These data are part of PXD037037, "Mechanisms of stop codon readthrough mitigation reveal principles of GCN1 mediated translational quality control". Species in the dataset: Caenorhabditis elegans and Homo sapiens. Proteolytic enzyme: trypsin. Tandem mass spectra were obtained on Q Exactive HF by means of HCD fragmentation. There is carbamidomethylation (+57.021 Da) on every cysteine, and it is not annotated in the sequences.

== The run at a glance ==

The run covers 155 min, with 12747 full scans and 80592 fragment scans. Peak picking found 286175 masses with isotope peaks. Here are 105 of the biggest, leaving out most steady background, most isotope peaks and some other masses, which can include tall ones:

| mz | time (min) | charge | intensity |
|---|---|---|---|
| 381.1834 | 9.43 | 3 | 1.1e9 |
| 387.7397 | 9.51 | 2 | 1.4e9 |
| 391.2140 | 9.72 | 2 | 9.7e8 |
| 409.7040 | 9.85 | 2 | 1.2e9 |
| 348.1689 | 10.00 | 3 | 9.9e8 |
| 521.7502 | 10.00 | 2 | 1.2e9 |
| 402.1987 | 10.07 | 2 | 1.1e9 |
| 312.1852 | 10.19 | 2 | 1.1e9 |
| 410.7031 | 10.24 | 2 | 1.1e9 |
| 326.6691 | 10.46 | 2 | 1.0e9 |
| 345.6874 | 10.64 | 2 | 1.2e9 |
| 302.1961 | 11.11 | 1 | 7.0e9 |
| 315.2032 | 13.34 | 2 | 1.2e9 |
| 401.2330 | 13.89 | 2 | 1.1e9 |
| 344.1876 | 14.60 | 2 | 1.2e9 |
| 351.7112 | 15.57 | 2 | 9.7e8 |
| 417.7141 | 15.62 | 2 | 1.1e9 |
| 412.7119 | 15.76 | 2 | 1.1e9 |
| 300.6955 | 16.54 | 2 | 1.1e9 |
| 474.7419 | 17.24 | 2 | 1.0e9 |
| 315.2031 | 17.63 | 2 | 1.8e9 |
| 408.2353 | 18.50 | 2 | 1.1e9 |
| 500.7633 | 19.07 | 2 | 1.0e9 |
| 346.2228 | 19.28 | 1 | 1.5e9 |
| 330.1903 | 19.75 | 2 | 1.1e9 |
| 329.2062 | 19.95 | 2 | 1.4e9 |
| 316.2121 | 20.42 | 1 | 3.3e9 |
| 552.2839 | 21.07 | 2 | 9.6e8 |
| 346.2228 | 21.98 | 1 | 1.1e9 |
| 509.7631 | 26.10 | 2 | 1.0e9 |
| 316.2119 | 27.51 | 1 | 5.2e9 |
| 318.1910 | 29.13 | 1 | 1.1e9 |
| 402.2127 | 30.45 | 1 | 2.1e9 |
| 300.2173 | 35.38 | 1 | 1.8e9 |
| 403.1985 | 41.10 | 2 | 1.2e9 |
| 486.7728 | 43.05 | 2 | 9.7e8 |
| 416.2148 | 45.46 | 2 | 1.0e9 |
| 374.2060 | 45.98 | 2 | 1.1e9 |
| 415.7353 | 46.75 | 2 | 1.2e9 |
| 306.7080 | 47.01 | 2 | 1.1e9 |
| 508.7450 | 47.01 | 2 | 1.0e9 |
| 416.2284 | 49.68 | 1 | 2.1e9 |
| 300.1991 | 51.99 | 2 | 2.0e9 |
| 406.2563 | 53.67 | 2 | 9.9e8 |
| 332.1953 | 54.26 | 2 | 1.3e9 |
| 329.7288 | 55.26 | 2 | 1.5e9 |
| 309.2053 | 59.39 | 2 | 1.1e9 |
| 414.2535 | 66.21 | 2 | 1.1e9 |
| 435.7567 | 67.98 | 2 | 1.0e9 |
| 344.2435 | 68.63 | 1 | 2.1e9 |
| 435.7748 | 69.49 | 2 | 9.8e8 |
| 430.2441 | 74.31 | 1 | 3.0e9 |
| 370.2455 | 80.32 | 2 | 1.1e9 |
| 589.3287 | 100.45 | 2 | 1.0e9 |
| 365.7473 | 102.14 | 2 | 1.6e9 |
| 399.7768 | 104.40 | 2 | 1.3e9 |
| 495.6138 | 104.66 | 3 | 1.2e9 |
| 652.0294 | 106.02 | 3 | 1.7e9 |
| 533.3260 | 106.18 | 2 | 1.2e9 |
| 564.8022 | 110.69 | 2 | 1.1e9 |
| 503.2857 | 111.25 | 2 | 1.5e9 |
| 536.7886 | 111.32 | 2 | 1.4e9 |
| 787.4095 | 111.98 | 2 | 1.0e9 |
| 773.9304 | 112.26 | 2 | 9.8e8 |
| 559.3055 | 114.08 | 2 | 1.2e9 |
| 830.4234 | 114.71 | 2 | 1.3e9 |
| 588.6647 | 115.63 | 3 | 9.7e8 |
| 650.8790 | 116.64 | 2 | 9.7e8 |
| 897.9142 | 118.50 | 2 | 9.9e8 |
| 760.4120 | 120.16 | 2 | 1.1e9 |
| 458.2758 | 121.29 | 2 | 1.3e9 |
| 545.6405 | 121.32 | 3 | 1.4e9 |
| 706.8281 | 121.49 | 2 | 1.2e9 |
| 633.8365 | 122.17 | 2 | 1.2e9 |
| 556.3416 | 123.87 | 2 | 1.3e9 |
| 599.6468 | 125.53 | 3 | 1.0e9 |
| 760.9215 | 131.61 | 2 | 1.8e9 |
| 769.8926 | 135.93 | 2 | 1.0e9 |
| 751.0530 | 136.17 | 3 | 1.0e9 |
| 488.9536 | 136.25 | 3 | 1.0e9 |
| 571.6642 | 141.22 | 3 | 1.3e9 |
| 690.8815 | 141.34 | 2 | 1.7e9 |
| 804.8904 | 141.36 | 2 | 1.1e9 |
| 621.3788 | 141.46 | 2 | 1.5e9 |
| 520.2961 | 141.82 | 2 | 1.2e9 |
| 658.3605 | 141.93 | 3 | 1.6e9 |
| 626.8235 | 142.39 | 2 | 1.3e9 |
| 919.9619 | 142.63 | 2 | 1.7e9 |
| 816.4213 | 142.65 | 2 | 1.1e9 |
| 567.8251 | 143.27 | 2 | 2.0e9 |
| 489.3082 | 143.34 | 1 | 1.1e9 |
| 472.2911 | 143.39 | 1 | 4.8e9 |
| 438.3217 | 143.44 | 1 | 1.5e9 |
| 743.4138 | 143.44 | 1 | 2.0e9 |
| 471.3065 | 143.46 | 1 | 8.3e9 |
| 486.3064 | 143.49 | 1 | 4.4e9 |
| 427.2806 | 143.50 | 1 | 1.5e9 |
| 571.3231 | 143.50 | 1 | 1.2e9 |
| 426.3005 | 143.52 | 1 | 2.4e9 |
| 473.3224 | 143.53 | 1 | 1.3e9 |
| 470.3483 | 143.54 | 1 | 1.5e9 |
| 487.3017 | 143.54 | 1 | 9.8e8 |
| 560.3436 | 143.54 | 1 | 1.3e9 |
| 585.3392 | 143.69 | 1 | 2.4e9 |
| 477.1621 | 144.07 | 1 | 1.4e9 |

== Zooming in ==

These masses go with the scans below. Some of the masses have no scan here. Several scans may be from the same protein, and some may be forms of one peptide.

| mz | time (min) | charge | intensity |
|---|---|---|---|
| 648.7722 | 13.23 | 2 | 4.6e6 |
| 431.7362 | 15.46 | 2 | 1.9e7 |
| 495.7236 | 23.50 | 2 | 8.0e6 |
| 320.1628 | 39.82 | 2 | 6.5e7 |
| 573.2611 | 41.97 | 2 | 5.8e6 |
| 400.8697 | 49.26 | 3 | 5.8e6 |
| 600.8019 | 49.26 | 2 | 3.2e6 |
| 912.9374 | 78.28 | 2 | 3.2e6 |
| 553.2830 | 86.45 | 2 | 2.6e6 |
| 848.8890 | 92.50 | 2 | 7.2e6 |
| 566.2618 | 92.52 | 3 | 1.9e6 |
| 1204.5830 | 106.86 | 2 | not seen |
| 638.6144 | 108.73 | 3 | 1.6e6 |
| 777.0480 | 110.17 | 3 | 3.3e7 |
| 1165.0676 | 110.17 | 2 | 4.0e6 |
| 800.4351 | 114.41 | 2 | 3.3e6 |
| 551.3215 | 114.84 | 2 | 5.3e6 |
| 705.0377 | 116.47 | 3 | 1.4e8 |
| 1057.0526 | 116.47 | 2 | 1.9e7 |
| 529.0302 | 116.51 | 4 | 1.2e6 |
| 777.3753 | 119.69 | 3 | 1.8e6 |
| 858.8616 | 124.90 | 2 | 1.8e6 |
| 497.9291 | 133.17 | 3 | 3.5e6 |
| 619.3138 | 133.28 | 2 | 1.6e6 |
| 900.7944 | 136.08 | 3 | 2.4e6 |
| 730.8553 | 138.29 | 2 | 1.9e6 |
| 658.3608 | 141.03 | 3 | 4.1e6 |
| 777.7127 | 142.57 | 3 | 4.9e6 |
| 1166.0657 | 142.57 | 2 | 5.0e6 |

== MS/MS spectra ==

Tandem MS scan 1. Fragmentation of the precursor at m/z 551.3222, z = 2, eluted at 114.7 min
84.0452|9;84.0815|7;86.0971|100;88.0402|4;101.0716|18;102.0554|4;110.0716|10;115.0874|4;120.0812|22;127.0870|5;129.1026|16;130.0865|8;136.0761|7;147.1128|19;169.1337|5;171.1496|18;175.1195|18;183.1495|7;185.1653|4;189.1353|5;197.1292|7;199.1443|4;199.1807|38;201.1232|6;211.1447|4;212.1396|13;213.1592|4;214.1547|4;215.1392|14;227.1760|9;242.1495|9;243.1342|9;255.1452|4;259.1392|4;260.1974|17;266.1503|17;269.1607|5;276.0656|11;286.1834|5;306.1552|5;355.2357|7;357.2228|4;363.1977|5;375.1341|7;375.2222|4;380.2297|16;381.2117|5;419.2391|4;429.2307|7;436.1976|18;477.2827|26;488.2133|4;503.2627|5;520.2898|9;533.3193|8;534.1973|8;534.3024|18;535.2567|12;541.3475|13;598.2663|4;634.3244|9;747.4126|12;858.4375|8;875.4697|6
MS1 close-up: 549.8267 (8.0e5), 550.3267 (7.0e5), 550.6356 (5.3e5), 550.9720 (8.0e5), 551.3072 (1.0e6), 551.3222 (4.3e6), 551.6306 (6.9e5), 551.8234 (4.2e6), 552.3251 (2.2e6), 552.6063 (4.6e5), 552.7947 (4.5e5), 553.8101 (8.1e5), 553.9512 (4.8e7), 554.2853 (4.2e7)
Plausible peptides:
1) LLQLVCDIK, near certain
Source protein: Probable V-type proton ATPase subunit G (vha-10, P91303)
Marked peaks: 84.0452 imm Q-17, 84.0815 imm K-17, 86.0971 imm L/I, 88.0402 imm D, 101.0716 imm Q, 129.1026 y1-18, 130.0865 y1-17, 147.1128 y1, 199.1807 a2, 227.1760 b2, 260.1974 y2, 355.2357 b3, 375.1341 internal-VCD, 375.2222 y3, 429.2307 y7-18^2, 535.2567 y4, 634.3244 y5, 747.4126 y6, 858.4375 y7-17, 875.4697 y7

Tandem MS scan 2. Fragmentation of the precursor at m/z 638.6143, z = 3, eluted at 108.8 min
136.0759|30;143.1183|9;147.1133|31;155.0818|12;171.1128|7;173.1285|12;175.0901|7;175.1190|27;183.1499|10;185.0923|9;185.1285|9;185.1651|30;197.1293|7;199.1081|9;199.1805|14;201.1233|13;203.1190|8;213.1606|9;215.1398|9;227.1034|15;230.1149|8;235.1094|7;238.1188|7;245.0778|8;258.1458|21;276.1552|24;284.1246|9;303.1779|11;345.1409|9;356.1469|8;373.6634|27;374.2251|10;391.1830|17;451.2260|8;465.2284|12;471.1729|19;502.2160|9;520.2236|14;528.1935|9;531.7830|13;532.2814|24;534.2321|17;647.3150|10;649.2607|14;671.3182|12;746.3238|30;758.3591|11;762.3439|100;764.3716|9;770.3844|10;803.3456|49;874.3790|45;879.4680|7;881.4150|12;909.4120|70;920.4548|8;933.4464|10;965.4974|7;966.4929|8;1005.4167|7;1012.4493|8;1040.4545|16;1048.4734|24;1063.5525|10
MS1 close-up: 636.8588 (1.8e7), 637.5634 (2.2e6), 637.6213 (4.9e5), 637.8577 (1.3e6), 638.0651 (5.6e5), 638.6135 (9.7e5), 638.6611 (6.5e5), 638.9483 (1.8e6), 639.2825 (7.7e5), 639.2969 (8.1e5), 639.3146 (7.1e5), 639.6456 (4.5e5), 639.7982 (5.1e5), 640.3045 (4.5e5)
Plausible peptides:
1) FRDDLDFMAGPEEDEK, near certain
Source protein: Eukaryotic translation initiation factor 3 subunit C (eif-3.C, O02328)
Marked peaks: 147.1133 y1, 155.0818 internal-GP, 199.1081 internal-PE-28, 227.1034 internal-PE, 245.0778 internal-ED, 258.1458 y2-18, 276.1552 y2, 284.1246 internal-GPE, 356.1469 internal-PEE, 373.6634 y6^2, 391.1830 y3, 471.1729 internal-PEED, 502.2160 y4-18, 520.2236 y4, 534.2321 b4, 647.3150 b5, 649.2607 y5, 746.3238 y6, 762.3439 b6, 803.3456 y7, 874.3790 y8, 881.4150 a7, 909.4120 b7, 1005.4167 y9, 1040.4545 b8

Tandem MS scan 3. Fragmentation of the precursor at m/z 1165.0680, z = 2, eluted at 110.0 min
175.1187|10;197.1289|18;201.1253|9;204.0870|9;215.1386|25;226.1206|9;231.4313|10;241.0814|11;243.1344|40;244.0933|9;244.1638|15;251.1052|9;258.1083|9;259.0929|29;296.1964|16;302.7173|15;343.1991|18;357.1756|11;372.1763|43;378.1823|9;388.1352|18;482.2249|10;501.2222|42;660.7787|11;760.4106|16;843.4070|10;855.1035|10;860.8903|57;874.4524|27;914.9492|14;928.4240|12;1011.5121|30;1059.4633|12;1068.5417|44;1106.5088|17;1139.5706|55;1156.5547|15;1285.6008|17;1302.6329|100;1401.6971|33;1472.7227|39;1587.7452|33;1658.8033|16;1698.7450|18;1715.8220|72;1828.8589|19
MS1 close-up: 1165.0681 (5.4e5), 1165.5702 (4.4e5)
Plausible peptides:
1) IEEELGADAVYAGHNFRNPQV, near certain
Source protein: Enolase (enol-1, Q27527)
Marked peaks: 215.1386 a2, 226.1206 internal-PQ, 241.0814 internal-EE-18, 243.1344 b2, 244.0933 internal-GAD, 258.1083 internal-ADA, 259.0929 internal-EE, 343.1991 y3, 357.1756 internal-LGAD, 372.1763 b3, 388.1352 internal-EEE, 501.2222 b4, 760.4106 y6, 874.4524 y7, 914.9492 y17^2, 928.4240 b9, 1011.5121 y8, 1068.5417 y9, 1106.5088 b20^2, 1139.5706 y10, 1156.5547 p-17^2, 1285.6008 y11-17, 1302.6329 y11, 1401.6971 y12, 1472.7227 y13, 1587.7452 y14, 1658.8033 y15, 1715.8220 y16

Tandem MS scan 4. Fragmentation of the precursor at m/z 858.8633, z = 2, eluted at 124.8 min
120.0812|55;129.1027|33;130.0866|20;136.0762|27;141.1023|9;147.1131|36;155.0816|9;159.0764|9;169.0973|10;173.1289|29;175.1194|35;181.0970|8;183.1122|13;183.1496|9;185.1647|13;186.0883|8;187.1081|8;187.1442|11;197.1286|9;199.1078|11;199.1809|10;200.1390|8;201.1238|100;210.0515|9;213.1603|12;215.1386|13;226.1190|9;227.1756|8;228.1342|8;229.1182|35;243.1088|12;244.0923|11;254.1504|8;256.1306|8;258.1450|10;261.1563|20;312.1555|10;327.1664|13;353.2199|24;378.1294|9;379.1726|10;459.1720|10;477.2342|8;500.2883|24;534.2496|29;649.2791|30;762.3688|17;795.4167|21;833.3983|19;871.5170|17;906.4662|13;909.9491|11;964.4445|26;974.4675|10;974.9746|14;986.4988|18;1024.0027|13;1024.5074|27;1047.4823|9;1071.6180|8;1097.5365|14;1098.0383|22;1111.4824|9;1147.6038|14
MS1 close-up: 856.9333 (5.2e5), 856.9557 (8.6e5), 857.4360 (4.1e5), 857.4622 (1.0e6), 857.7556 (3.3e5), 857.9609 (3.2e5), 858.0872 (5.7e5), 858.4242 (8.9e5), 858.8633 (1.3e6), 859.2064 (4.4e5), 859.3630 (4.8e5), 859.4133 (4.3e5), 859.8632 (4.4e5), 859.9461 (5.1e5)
Plausible peptides:
1) DIDDFM[Oxidation]MALDGSENK, near certain
Source protein: Enolase (enol-1, Q27527)
Marked peaks: 120.0812 imm F, 129.1027 y1-18, 130.0866 y1-17, 147.1131 y1, 201.1238 a2, 229.1182 b2, 261.1563 y2, 378.1294 internal-DDF, 459.1720 b4, 477.2342 y4, 534.2496 y5, 649.2791 y6, 762.3688 y7, 833.3983 y8, 964.4445 y9, 1047.4823 y10-64, 1111.4824 y10

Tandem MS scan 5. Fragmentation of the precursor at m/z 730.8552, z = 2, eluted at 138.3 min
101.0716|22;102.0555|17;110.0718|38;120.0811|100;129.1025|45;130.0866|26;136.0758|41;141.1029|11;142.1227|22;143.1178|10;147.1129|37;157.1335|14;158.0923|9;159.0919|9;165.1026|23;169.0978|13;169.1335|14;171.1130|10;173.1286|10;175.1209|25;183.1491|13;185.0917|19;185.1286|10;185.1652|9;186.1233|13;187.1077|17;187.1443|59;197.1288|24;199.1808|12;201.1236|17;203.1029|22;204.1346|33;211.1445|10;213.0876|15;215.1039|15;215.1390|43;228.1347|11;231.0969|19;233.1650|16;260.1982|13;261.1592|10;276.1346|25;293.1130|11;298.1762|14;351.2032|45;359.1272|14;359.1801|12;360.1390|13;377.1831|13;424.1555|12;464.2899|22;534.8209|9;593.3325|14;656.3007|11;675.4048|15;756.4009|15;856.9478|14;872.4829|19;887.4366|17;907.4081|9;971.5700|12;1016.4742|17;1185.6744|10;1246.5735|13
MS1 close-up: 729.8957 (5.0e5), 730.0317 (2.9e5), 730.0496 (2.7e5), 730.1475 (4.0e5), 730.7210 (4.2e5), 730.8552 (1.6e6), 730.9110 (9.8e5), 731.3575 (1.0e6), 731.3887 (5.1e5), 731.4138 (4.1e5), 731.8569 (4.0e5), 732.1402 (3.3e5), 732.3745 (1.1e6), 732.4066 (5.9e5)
Plausible peptides:
1) ITTEEMYEIFGK, near certain
Source protein: Splicing factor 3B subunit 6-like protein (sftb-6, Q8ITY4)
Marked peaks: 102.0555 imm E, 120.0811 imm F, 129.1025 y1-18, 130.0866 y1-17, 136.0758 imm Y, 147.1129 y1, 185.0917 internal-TT-18, 186.1233 y2-18, 187.1077 y2-17, 187.1443 a2, 197.1288 b2-18, 203.1029 internal-TT, 204.1346 y2, 213.0876 internal-TE-18, 215.1390 b2, 231.0969 internal-TE, 233.1650 internal-IF-28, 261.1592 internal-IF, 293.1130 internal-YE, 298.1762 b3-18, 351.2032 y3, 360.1390 internal-TEE, 424.1555 internal-EMY, 464.2899 y4, 593.3325 y5, 756.4009 y6, 887.4366 y7, 1016.4742 y8, 1246.5735 y10

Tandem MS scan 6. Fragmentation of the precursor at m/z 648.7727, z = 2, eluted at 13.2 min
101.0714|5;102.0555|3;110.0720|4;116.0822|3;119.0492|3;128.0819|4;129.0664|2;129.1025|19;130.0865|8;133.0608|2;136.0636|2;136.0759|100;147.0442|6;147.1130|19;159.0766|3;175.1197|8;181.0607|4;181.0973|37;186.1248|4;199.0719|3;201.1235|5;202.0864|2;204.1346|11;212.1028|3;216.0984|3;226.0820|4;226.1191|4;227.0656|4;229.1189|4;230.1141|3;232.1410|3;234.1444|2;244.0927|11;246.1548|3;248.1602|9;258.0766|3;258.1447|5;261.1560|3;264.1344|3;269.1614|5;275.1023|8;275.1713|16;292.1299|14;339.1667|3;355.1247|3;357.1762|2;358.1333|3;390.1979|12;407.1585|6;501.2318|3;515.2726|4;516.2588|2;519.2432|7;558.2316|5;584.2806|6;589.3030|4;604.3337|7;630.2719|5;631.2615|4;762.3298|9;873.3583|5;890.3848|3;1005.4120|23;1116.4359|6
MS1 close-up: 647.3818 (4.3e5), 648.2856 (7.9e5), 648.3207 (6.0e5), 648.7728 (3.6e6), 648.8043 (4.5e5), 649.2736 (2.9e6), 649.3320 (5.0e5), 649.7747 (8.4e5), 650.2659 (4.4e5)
Plausible peptides:
1) YQDQNEEDAGK, near certain
Source protein: Eukaryotic translation initiation factor 3 subunit C (eif-3.C, O02328)
Marked peaks: 101.0714 imm Q, 102.0555 imm E, 129.0664 internal-AG, 129.1025 y1-18, 130.0865 y1-17, 136.0759 imm Y, 147.1130 y1, 186.1248 y2-18, 204.1346 y2, 216.0984 internal-QD-28, 244.0927 internal-QD, 258.1447 y3-17, 264.1344 a2, 275.1023 b2-17, 275.1713 y3, 292.1299 b2, 358.1333 internal-DQN, 390.1979 y4, 407.1585 b3, 501.2318 y5-18, 519.2432 y5, 558.2316 y10-18^2, 630.2719 y6-18, 631.2615 y6-17, 762.3298 y7, 873.3583 y8-17, 890.3848 y8, 1005.4120 y9, 1116.4359 y10-17

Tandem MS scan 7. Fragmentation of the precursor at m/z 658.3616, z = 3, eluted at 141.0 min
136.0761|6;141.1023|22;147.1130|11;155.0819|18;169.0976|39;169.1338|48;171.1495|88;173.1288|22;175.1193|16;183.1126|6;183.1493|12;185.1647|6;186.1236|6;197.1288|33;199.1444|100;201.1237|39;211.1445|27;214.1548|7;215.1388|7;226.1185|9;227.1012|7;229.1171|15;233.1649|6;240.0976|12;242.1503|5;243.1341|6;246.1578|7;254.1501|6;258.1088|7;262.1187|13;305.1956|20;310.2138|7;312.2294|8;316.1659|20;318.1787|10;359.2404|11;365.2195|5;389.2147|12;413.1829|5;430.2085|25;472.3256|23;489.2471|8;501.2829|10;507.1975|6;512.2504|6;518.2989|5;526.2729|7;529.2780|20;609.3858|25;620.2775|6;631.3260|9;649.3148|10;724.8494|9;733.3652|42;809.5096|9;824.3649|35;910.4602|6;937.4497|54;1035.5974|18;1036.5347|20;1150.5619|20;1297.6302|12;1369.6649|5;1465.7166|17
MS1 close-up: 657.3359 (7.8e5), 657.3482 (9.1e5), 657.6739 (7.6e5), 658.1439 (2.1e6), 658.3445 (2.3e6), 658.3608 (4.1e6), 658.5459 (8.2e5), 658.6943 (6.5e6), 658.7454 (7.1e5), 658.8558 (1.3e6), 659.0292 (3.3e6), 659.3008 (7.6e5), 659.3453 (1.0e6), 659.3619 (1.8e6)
Plausible peptides:
1) VVLPVPAFNVIN[Ammonia-loss]GGSHAGNK, likely
Source protein: Enolase (enol-1, Q27527), if the peptide is right
Marked peaks: 141.1023 internal-PA-28, 147.1130 y1, 169.0976 internal-PA, 169.1338 internal-PV-28, 171.1495 a2, 183.1493 internal-LP-28, 197.1288 internal-PV, 199.1444 b2, 211.1445 internal-LP, 262.1187 internal-FN, 310.2138 internal-VLP, 312.2294 b3, 316.1659 internal-PAF, 318.1787 y3, 365.2195 internal-PVPA, 389.2147 y4, 430.2085 internal-PAFN, 526.2729 y5, 529.2780 internal-PAFNV, 649.3148 y13^2, 724.8494 y15-17^2, 733.3652 y15^2, 824.3649 y9, 937.4497 y10, 1150.5619 y12, 1297.6302 y13, 1465.7166 y15

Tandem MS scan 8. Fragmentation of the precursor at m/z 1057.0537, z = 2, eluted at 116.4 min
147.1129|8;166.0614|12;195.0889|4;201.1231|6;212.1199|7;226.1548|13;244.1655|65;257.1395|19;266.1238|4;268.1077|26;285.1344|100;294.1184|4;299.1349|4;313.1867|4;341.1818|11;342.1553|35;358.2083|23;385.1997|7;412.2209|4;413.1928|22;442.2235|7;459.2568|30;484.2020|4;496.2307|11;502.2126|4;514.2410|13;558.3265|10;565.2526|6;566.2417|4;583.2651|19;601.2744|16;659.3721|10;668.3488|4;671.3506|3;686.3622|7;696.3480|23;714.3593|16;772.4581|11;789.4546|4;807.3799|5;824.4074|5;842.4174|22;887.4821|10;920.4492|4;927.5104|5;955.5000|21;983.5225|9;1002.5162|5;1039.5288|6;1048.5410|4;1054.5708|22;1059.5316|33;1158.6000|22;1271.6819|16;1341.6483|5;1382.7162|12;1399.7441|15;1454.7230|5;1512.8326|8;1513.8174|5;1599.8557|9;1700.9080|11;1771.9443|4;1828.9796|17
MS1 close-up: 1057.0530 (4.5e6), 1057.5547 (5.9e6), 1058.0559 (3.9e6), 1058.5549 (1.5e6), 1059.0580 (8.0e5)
Plausible peptides:
1) FHGATSIQLVGDDLTVTNPK, near certain
Source protein: Enolase (enol-1, Q27527)
Marked peaks: 147.1129 y1, 195.0889 internal-HG, 201.1231 internal-SI, 226.1548 y2-18, 244.1655 y2, 257.1395 a2, 266.1238 internal-HGA, 285.1344 b2, 341.1818 y3-17, 342.1553 b3, 358.2083 y3, 385.1997 a4, 412.2209 internal-VTNP, 413.1928 b4, 459.2568 y4, 496.2307 b5-18, 514.2410 b5, 558.3265 y5, 583.2651 b6-18, 601.2744 b6, 659.3721 y6, 686.3622 a7, 696.3480 b7-18, 714.3593 b7, 772.4581 y7, 824.4074 b8-18, 842.4174 b8, 887.4821 y8, 927.5104 a9, 955.5000 b9, 983.5225 y19^2, 1002.5162 y9, 1048.5410 p-17^2, 1054.5708 b10, 1059.5316 y10, 1158.6000 y11, 1271.6819 y12, 1341.6483 b13, 1382.7162 y13-17, 1399.7441 y13, 1454.7230 b14, 1512.8326 y14, 1599.8557 y15, 1700.9080 y16, 1771.9443 y17, 1828.9796 y18

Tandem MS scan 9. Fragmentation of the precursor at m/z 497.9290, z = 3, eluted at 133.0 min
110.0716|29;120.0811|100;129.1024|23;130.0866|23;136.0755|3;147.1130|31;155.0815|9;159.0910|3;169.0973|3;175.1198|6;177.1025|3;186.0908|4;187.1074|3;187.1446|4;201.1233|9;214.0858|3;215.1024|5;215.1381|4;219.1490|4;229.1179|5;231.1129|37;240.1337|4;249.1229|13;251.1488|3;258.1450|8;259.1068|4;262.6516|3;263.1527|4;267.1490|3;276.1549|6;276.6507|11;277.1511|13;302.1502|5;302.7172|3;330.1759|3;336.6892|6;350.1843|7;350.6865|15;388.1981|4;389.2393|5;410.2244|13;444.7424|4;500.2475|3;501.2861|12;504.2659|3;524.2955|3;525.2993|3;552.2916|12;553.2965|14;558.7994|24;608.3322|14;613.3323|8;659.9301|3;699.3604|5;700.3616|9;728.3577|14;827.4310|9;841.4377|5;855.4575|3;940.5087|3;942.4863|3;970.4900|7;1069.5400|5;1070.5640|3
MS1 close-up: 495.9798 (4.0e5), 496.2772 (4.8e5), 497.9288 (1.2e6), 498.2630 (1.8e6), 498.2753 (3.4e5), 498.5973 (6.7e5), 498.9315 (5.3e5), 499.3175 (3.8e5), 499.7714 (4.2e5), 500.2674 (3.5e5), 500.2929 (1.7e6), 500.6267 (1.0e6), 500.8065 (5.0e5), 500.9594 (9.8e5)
Plausible peptides:
1) EFVDLLRDDLEK, near certain
Source protein: guanylate kinase (guk-1, P91425)
Marked peaks: 120.0811 imm F, 129.1024 y1-18, 130.0866 y1-17, 147.1130 y1, 187.1074 internal-VD-28, 201.1233 internal-DL-28, 215.1024 internal-VD, 229.1179 internal-DL, 249.1229 a2, 258.1450 y2-18, 259.1068 b2-18, 276.1549 y2, 388.1981 y6^2, 389.2393 y3, 444.7424 y7^2, 500.2475 internal-LRDD, 501.2861 y8^2, 504.2659 y4, 558.7994 y9^2, 608.3322 y10^2, 970.4900 b8-18

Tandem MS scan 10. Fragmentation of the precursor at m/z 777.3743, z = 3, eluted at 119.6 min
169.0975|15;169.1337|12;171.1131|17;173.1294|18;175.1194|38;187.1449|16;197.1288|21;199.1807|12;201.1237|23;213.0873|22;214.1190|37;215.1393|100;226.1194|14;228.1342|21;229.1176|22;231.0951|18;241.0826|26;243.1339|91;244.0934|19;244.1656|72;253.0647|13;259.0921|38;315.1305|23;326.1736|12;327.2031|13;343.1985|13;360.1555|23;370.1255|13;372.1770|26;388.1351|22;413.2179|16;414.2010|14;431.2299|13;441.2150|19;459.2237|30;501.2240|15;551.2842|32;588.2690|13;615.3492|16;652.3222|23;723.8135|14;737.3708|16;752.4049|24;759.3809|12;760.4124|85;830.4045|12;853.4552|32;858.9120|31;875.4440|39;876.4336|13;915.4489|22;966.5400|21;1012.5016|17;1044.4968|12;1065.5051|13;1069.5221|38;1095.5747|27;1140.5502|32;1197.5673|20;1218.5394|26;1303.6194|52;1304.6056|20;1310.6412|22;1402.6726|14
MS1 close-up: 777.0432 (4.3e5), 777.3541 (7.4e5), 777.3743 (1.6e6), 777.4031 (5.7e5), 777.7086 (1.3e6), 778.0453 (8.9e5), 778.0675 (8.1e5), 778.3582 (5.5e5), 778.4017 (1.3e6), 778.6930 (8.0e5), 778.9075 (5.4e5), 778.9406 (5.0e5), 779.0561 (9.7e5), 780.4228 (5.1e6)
Against scan 3, this peptide measures about 0.98 Da heavier. Recurring here: scan 3's b2, b3, b4, y3 and y6. Moved by the same mass: that scan's y7 to 875.4440, y8 to 1012.5016, y9 to 1069.5221, y10 to 1140.5502, y11 to 1303.6194.
Plausible peptides:
1) IEEELGADAVYAGHN[Deamidated]FRNPQV, near certain
Source protein: Enolase (enol-1, Q27527)
Marked peaks: 171.1131 internal-LG, 215.1393 a2, 226.1194 internal-PQ, 228.1342 y2-18, 229.1176 y2-17, 241.0826 internal-EE-18, 243.1339 b2, 244.0934 internal-GAD, 259.0921 internal-EE, 315.1305 internal-GADA, 326.1736 y3-17, 343.1985 y3, 370.1255 internal-EEE-18, 372.1770 b3, 388.1351 internal-EEE, 501.2240 b4, 652.3222 y11^2, 737.3708 y13^2, 760.4124 y6, 830.4045 y15^2, 858.9120 y16^2, 875.4440 y7, 915.4489 y17^2, 1012.5016 y8, 1044.4968 y19^2, 1069.5221 y9, 1140.5502 y10, 1303.6194 y11, 1402.6726 y12

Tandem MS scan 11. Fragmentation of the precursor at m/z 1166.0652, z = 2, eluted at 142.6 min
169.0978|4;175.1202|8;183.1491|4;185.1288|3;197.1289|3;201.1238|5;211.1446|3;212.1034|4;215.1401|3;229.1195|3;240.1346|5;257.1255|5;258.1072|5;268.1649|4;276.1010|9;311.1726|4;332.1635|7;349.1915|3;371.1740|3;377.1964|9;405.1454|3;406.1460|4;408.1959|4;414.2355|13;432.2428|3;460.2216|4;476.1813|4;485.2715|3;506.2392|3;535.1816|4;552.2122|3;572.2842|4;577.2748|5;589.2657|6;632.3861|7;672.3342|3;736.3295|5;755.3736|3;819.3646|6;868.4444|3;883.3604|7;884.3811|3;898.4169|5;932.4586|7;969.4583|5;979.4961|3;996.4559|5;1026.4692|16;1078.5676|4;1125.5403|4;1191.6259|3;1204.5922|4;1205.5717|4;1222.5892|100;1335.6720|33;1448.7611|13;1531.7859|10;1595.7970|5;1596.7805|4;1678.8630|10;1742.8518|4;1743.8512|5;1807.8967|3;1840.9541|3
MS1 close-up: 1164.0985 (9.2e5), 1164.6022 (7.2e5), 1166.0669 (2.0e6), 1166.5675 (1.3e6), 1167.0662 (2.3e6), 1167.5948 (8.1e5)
Plausible peptides:
1) LAM[Oxidation]QEFM[Oxidation]ILPVGASSFAEAMR, near certain
Source protein: Enolase (enol-1, Q27527)
Marked peaks: 175.1202 y1, 183.1491 internal-LP-28, 185.1288 b2, 197.1289 internal-PV, 211.1446 internal-LP, 258.1072 internal-QE, 268.1649 b3-64, 276.1010 internal-M[Oxidation]Q, 332.1635 b3, 377.1964 y3, 405.1454 internal-M[Oxidation]QE, 408.1959 internal-FM[Oxidation]I, 460.2216 b4, 476.1813 internal-AM[Oxidation]QE, 506.2392 y4, 552.2122 internal-M[Oxidation]QEF, 577.2748 y5, 589.2657 b5, 672.3342 b6-64, 736.3295 b6, 883.3604 b7, 898.4169 y8, 932.4586 b8-64, 969.4583 y9, 996.4559 b8, 1026.4692 y10, 1125.5403 y11, 1204.5922 y12-18, 1205.5717 y12-17, 1222.5892 y12, 1335.6720 y13, 1448.7611 y14, 1531.7859 y15-64, 1595.7970 y15, 1678.8630 y16-64, 1742.8518 y16, 1743.8512 y16 isotope, 1807.8967 b17-18

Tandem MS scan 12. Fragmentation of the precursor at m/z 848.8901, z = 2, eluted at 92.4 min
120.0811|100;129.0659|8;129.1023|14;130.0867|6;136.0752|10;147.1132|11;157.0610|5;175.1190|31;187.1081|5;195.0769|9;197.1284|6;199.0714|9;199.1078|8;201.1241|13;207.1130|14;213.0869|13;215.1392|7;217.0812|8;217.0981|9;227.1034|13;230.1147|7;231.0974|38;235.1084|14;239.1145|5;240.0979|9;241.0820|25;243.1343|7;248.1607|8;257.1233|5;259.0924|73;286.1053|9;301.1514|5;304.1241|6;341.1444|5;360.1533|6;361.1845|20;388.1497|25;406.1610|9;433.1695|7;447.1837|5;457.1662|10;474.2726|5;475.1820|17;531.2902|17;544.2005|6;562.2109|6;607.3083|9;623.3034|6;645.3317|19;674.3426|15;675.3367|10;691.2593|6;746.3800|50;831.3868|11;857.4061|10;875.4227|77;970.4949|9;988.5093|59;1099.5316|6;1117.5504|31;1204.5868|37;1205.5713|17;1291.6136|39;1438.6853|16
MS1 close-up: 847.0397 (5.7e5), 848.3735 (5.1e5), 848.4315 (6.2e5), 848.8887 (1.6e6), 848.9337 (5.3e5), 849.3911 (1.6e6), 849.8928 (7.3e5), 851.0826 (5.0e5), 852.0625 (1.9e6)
Plausible peptides:
1) EEFSSEIETNGLGER, near certain
Source protein: Protein disulfide-isomerase (pdi-3, G5ED07)
Marked peaks: 120.0811 imm F, 175.1190 y1, 199.0714 internal-SE-18, 207.1130 internal-FS-28, 215.1392 internal-EI-28, 217.0812 internal-SE, 217.0981 internal-FS-18, 231.0974 a2, 235.1084 internal-FS, 241.0820 b2-18, 243.1343 internal-EI, 259.0924 b2, 361.1845 y3, 388.1497 b3-18, 406.1610 b3, 474.2726 y4, 475.1820 b4-18, 531.2902 y5, 562.2109 b5-18, 645.3317 y6, 691.2593 b6-18, 746.3800 y7, 857.4061 y8-18, 875.4227 y8, 970.4949 y9-18, 988.5093 y9, 1099.5316 y10-18, 1117.5504 y10, 1204.5868 y11, 1291.6136 y12, 1438.6853 y13

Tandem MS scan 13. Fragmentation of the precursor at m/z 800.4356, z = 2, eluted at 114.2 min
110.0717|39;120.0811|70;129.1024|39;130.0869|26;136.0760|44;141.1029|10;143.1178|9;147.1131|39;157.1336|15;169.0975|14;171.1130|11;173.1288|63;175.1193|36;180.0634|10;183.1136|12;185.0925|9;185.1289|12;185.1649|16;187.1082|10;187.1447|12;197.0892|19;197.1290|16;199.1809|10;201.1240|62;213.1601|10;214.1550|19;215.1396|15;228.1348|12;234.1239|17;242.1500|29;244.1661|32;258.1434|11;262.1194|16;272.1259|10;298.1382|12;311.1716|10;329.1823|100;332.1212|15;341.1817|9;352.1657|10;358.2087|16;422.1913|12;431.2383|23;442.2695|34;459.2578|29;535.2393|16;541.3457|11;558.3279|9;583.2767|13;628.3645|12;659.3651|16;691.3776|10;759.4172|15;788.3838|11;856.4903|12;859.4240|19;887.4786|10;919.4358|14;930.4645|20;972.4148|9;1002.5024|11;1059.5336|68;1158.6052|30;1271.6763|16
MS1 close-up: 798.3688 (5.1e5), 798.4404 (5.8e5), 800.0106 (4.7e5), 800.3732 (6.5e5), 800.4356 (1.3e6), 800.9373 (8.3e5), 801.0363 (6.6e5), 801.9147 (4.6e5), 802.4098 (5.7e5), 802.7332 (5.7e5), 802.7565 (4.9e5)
Compared with scan 8, this peptide measures about 513.24 Da lighter. Recurring here: that scan's y4, y5, y6, y8, y9, y10, y11 and y12. Moved by the same mass: that scan's b7 to 201.1240 (b2 here), b8 to 329.1823 (b3 here), b9 to 442.2695 (b4 here).
Plausible peptides:
1) SIQLVGDDLTVTNPK, near certain
Source protein: Enolase (enol-1, Q27527)
Marked peaks: 129.1024 y1-18, 130.0869 y1-17, 147.1131 y1, 173.1288 a2, 183.1136 b2-18, 185.1649 internal-LV-28, 187.1447 internal-LT-28, 197.1290 internal-LT-18, 201.1240 b2, 213.1601 internal-LV, 214.1550 internal-IQ-28, 215.1396 internal-LT, 242.1500 internal-IQ, 244.1661 y2, 272.1259 internal-VGD, 311.1716 b3-18, 329.1823 b3, 341.1817 y3-17, 358.2087 y3, 442.2695 b4, 459.2578 y4, 558.3279 y5, 659.3651 y6, 691.3776 y13-18^2, 887.4786 y8, 1002.5024 y9, 1059.5336 y10, 1158.6052 y11, 1271.6763 y12

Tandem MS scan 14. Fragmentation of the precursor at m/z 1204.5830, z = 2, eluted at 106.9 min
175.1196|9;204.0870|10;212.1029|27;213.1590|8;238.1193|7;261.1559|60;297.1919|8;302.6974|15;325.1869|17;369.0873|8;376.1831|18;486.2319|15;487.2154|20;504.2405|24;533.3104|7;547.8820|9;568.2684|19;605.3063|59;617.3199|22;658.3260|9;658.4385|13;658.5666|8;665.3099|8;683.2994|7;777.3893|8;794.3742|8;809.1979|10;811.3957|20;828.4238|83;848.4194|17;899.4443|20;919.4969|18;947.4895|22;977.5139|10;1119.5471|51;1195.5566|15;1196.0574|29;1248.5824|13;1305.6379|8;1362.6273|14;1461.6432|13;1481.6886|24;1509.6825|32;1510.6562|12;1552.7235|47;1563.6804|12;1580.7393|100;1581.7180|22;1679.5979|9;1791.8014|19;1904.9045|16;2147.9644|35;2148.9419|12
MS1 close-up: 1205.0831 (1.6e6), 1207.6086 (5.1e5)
Plausible peptides:
1) RYGLDATAVGDEGGFAPNIQDNK, near certain
Source protein: Enolase (enol-1, Q27527)
Marked peaks: 212.1029 internal-PN, 261.1559 y2, 325.1869 internal-PNI, 376.1831 y3, 486.2319 y4-18, 487.2154 y4-17, 504.2405 y4, 568.2684 internal-PNIQD, 605.3063 b5, 617.3199 y5, 658.3260 b6-18, 777.3893 b7, 811.3957 y7-17, 828.4238 y7, 848.4194 b8, 899.4443 y8, 919.4969 a9, 947.4895 b9, 1119.5471 b11, 1195.5566 p-18^2, 1196.0574 p-17^2, 1248.5824 b12, 1362.6273 b14, 1461.6432 y14, 1481.6886 a15, 1509.6825 b15, 1563.6804 b16-17, 1580.7393 b16, 1791.8014 b18, 1904.9045 b19, 2147.9644 b21

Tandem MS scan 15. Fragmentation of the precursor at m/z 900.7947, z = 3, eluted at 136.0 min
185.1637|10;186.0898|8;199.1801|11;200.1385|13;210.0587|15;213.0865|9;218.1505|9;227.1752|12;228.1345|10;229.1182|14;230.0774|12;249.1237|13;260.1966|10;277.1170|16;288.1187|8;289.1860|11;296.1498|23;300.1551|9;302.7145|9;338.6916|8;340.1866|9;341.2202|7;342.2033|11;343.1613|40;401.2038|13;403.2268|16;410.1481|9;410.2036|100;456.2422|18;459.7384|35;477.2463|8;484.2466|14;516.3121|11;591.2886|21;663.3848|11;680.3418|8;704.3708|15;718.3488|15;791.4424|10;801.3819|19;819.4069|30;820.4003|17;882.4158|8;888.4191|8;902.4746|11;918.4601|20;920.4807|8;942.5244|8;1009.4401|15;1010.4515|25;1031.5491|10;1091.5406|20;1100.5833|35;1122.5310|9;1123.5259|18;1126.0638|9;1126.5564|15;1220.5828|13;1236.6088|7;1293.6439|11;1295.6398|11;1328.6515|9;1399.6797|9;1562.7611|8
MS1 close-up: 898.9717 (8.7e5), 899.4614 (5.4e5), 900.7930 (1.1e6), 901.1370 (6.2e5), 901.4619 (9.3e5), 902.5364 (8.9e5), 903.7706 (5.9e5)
Plausible peptides:
1) LDNLLLQDGGVYANNPTAIAYHEAK, very likely
Source protein: PNPLA domain-containing protein (ipla-6, Q8MXR3)
Marked peaks: 200.1385 y2-18, 218.1505 y2, 229.1182 b2, 343.1613 b3, 456.2422 b4, 484.2466 y4, 718.3488 y6, 902.4746 y8, 1100.5833 y10, 1236.6088 y23^2, 1328.6515 y12, 1399.6797 y13, 1562.7611 y14

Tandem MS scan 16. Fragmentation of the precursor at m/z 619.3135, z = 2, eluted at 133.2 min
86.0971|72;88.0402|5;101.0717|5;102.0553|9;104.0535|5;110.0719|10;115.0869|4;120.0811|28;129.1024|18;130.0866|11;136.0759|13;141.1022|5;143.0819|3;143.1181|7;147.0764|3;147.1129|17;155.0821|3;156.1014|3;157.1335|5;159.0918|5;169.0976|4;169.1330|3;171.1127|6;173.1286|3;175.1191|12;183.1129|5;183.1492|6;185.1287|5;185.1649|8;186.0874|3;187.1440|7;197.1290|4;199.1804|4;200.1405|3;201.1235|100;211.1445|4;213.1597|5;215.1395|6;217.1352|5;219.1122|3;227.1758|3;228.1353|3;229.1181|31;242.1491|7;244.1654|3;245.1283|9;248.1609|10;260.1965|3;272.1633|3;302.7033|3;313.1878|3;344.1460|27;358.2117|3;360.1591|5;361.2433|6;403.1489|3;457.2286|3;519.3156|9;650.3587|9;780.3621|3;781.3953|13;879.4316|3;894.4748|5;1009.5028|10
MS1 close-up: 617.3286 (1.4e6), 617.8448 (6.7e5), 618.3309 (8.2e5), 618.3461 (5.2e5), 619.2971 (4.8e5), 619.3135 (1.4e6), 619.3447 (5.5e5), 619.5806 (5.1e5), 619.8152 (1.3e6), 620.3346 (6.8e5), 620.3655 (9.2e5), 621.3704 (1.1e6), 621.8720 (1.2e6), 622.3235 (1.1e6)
Plausible peptides:
1) DIDIMMGTLTK, near certain
Source protein: Serine palmitoyltransferase 3 (sptl-3, Q9XVI6)
Marked peaks: 86.0971 imm L/I, 88.0402 a1, 104.0535 imm M, 129.1024 y1-18, 130.0866 y1-17, 147.1129 y1, 187.1440 internal-TL-28, 197.1290 internal-TL-18, 201.1235 a2, 215.1395 internal-TL, 229.1181 b2, 248.1609 y2, 344.1460 b3, 360.1591 internal-DIM, 361.2433 y3, 457.2286 b4, 519.3156 y5, 650.3587 y6, 781.3953 y7, 894.4748 y8, 1009.5028 y9

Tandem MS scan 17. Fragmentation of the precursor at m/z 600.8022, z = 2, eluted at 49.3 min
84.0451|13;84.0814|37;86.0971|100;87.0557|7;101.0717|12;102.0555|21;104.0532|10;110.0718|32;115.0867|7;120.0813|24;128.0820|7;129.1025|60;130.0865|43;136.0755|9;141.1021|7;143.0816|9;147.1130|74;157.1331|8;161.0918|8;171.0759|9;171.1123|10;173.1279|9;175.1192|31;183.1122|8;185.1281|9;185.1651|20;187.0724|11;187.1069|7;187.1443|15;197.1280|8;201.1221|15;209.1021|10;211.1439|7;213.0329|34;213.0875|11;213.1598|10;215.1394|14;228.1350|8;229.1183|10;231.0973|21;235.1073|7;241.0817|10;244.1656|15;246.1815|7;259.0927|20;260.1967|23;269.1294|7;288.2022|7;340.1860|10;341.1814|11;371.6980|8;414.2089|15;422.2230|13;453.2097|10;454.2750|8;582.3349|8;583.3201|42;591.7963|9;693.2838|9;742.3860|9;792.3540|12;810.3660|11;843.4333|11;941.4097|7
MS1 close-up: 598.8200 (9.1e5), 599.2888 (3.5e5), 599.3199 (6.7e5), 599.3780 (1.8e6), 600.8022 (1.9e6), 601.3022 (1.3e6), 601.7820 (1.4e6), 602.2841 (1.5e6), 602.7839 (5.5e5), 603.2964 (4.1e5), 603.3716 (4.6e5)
Plausible peptides:
1) EEVTHDVMIK, near certain
Source protein: Eukaryotic translation initiation factor 3 subunit C (eif-3.C, O02328)
Marked peaks: 84.0451 imm E-18, 84.0814 imm K-17, 86.0971 imm L/I, 102.0555 a1, 104.0532 imm M, 110.0718 imm H, 129.1025 y1-18, 130.0865 y1-17, 147.1130 y1, 173.1279 internal-VT-28, 183.1122 internal-VT-18, 201.1221 internal-VT, 229.1183 internal-EV, 231.0973 a2, 241.0817 b2-18, 259.0927 b2, 260.1967 y2, 371.6980 y6^2, 422.2230 y7^2, 453.2097 internal-VTHD, 591.7963 p-18^2, 693.2838 b6-18, 742.3860 y6, 792.3540 b7-18, 810.3660 b7, 843.4333 y7, 941.4097 b8

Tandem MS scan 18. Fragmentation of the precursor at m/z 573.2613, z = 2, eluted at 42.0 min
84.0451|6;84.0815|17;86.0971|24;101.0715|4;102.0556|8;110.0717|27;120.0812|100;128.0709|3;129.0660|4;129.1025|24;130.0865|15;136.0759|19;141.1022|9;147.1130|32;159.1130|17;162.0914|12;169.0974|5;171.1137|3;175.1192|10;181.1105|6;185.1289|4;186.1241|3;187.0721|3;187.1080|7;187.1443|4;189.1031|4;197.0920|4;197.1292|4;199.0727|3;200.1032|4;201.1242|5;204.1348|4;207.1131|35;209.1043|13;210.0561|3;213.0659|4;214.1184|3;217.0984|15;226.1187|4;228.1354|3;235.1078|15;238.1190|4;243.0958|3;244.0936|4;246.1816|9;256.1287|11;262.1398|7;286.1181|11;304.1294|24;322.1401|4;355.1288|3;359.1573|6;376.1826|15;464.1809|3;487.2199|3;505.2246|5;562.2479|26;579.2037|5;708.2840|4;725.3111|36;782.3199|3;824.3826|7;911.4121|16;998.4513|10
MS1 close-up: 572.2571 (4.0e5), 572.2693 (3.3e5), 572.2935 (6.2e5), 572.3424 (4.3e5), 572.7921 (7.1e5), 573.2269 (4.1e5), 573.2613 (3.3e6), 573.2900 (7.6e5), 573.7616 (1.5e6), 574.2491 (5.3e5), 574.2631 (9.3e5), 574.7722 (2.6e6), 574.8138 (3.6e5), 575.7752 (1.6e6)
Plausible peptides:
1) FSSVYGENDK, near certain
Source protein: Cathepsin B-like cysteine proteinase 6 (cpr-6, P43510)
Marked peaks: 84.0451 imm E-18, 84.0815 imm K-17, 102.0556 imm E, 120.0812 imm F, 129.1025 y1-18, 130.0865 y1-17, 136.0759 imm Y, 147.1130 y1, 159.1130 internal-SV-28, 169.0974 internal-SV-18, 187.0721 internal-GE, 187.1080 internal-SV, 207.1131 a2, 217.0984 b2-18, 235.1078 b2, 244.0936 internal-EN, 262.1398 y2, 304.1294 b3-18, 322.1401 b3, 359.1573 y3-17, 376.1826 y3, 464.1809 internal-YGEN, 487.2199 y4-18, 505.2246 y4, 562.2479 y5, 708.2840 y6-17, 725.3111 y6, 824.3826 y7, 911.4121 y8, 998.4513 y9

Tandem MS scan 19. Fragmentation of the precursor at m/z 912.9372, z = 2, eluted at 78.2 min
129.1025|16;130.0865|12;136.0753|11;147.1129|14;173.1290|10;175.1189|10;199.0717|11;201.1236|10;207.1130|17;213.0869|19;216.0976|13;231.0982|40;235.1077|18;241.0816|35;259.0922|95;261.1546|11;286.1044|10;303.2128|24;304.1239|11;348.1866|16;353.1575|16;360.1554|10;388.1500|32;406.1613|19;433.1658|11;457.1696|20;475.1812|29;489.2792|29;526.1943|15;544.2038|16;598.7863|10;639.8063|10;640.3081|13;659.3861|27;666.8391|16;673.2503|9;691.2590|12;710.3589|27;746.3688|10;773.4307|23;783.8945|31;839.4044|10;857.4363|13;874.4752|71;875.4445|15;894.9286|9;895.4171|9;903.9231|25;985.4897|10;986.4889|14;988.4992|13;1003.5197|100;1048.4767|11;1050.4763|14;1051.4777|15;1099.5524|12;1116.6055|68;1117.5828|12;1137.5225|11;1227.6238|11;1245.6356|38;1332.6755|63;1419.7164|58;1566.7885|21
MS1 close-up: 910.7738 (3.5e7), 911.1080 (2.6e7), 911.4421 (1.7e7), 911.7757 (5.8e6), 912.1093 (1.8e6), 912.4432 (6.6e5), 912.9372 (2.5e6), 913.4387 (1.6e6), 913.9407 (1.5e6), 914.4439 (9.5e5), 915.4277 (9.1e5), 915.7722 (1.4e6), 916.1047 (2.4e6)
Compared with scan 12, this peptide measures about 128.09 Da heavier. The peaks in common include scan 12's b2 and b3. Shifted by that mass: scan 12's y1 to 303.2128 (y2 here), y3 to 489.2792 (y4 here), y5 to 659.3861 (y6 here), y6 to 773.4307 (y7 here), y7 to 874.4752 (y8 here).
Plausible peptides:
1) EEFSSEIETNGLGERK, near certain
Source protein: Protein disulfide-isomerase (pdi-3, G5ED07)
Marked peaks: 129.1025 y1-18, 130.0865 y1-17, 147.1129 y1, 207.1130 internal-FS-28, 216.0976 internal-TN, 231.0982 a2, 235.1077 internal-FS, 241.0816 b2-18, 259.0922 b2, 303.2128 y2, 388.1500 b3-18, 406.1613 b3, 475.1812 b4-18, 489.2792 y4, 659.3861 y6, 666.8391 y12^2, 691.2590 b6-18, 710.3589 y13^2, 773.4307 y7, 783.8945 y14^2, 839.4044 y15-18^2, 874.4752 y8, 903.9231 p-18^2, 986.4889 y9-17, 1003.5197 y9, 1116.6055 y10, 1227.6238 y11-18, 1245.6356 y11, 1332.6755 y12, 1419.7164 y13, 1566.7885 y14

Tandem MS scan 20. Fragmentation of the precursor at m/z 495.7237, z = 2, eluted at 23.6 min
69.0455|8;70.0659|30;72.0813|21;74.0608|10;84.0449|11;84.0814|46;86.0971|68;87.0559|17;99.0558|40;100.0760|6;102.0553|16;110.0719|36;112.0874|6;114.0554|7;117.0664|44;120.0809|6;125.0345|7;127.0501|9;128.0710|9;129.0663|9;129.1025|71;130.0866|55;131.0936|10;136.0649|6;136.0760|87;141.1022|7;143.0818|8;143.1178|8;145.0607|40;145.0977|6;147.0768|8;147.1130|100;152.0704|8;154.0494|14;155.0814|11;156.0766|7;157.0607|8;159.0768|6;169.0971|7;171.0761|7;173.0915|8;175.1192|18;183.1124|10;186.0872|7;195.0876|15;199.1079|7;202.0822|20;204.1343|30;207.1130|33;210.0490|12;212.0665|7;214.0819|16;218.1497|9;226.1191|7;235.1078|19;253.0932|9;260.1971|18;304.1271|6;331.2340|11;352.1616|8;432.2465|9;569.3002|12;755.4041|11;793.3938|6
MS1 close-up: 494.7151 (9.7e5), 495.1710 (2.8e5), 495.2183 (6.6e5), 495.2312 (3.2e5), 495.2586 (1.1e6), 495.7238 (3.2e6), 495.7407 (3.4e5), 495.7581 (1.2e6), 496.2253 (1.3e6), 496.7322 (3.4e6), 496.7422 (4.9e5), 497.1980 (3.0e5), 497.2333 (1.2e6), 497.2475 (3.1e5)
Plausible peptides: no reliable match

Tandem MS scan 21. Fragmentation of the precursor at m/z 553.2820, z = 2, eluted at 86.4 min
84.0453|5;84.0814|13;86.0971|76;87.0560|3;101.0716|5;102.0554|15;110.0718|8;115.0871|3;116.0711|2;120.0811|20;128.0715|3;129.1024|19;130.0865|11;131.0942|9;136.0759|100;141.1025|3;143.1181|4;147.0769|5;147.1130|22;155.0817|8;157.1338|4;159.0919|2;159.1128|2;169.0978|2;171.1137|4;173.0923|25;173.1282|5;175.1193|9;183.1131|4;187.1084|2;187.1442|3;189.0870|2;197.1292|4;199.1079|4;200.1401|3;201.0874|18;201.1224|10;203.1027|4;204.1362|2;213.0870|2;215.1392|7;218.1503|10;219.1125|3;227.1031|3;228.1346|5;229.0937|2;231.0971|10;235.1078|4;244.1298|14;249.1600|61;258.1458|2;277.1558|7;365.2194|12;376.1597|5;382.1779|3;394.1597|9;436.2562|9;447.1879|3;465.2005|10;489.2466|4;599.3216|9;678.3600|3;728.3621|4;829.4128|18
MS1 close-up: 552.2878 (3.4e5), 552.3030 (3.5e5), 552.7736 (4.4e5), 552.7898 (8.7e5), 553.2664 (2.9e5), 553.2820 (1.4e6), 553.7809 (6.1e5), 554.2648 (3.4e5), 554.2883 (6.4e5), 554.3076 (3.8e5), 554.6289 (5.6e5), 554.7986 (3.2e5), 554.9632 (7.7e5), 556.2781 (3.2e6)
Plausible peptides:
1) YITEYAFAK, near certain
Source protein: Large ribosomal subunit protein mL45 (mrpl-45, Q95Y71)
Marked peaks: 84.0453 imm E-18, 84.0814 imm K-17, 86.0971 imm L/I, 102.0554 imm E, 120.0811 imm F, 129.1024 y1-18, 130.0865 y1-17, 136.0759 imm Y, 147.1130 y1, 187.1442 internal-IT-28, 197.1292 internal-IT-18, 200.1401 y2-18, 201.1224 y2-17, 203.1027 internal-TE-28, 213.0870 internal-TE-18, 215.1392 internal-IT, 218.1503 y2, 219.1125 internal-AF, 231.0971 internal-TE, 235.1078 internal-YA, 249.1600 a2, 277.1558 b2, 365.2194 y3, 382.1779 internal-YAF, 394.1597 internal-TEY, 436.2562 y4, 465.2005 internal-TEYA, 599.3216 y5, 728.3621 y6, 829.4128 y7

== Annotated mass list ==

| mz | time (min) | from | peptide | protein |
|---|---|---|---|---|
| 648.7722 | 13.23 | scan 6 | YQDQNEEDAGK | eif-3.C |
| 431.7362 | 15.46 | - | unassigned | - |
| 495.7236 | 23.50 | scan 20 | unassigned | - |
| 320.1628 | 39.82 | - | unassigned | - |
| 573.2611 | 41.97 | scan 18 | FSSVYGENDK | cpr-6 |
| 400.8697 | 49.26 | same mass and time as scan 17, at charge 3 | EEVTHDVMIK | eif-3.C |
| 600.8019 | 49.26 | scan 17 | EEVTHDVMIK | eif-3.C |
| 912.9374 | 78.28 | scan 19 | EEFSSEIETNGLGERK | pdi-3 |
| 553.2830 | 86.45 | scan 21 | YITEYAFAK | mrpl-45 |
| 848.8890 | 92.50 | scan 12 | EEFSSEIETNGLGER | pdi-3 |
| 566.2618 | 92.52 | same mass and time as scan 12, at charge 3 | EEFSSEIETNGLGER | pdi-3 |
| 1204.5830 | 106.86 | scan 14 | RYGLDATAVGDEGGFAPNIQDNK | enol-1 |
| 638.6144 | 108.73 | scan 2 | FRDDLDFMAGPEEDEK | eif-3.C |
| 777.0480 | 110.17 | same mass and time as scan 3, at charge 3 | IEEELGADAVYAGHNFRNPQV | enol-1 |
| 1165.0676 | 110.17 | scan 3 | IEEELGADAVYAGHNFRNPQV | enol-1 |
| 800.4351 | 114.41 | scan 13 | SIQLVGDDLTVTNPK | enol-1 |
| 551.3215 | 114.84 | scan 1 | LLQLVCDIK | vha-10 |
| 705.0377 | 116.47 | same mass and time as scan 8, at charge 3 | FHGATSIQLVGDDLTVTNPK | enol-1 |
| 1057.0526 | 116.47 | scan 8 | FHGATSIQLVGDDLTVTNPK | enol-1 |
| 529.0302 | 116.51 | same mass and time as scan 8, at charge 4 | FHGATSIQLVGDDLTVTNPK | enol-1 |
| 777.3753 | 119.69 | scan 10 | IEEELGADAVYAGHN[Deamidated]FRNPQV | enol-1 |
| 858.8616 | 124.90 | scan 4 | DIDDFM[Oxidation]MALDGSENK | enol-1 |
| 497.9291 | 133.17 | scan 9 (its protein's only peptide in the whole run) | EFVDLLRDDLEK | guk-1 (rests on one peptide) |
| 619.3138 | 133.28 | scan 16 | DIDIMMGTLTK | sptl-3 |
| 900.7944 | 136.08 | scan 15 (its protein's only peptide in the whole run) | LDNLLLQDGGVYANNPTAIAYHEAK | ipla-6 (rests on one peptide) |
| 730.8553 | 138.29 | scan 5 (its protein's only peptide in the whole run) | ITTEEMYEIFGK | sftb-6 (rests on one peptide) |
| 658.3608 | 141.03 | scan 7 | VVLPVPAFNVIN[Ammonia-loss]GGSHAGNK (uncertain) | enol-1, if the peptide is right |
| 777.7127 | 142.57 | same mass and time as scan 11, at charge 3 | LAM[Oxidation]QEFM[Oxidation]ILPVGASSFAEAMR | enol-1 |
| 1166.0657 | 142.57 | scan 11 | LAM[Oxidation]QEFM[Oxidation]ILPVGASSFAEAMR | enol-1 |

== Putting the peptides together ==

- Scans 2, 6 and 17: 3 peptides of Eukaryotic translation initiation factor 3 subunit C (eif-3.C, O02328). These scans cover residues 33-48, 297-306 and 494-504 of its 898 residues.
- Scans 3, 4, 8, 10, 11, 13 and 14: 6 peptides of Enolase (enol-1, Q27527). These scans cover residues 89-103, 163-183, 199-221, 308-327 and 414-434 of its 434 residues. Scan 7 may belong here too.
- Scans 12 and 19: 2 peptides of Protein disulfide-isomerase (pdi-3, G5ED07). These scans cover residues 294-309 of its 488 residues.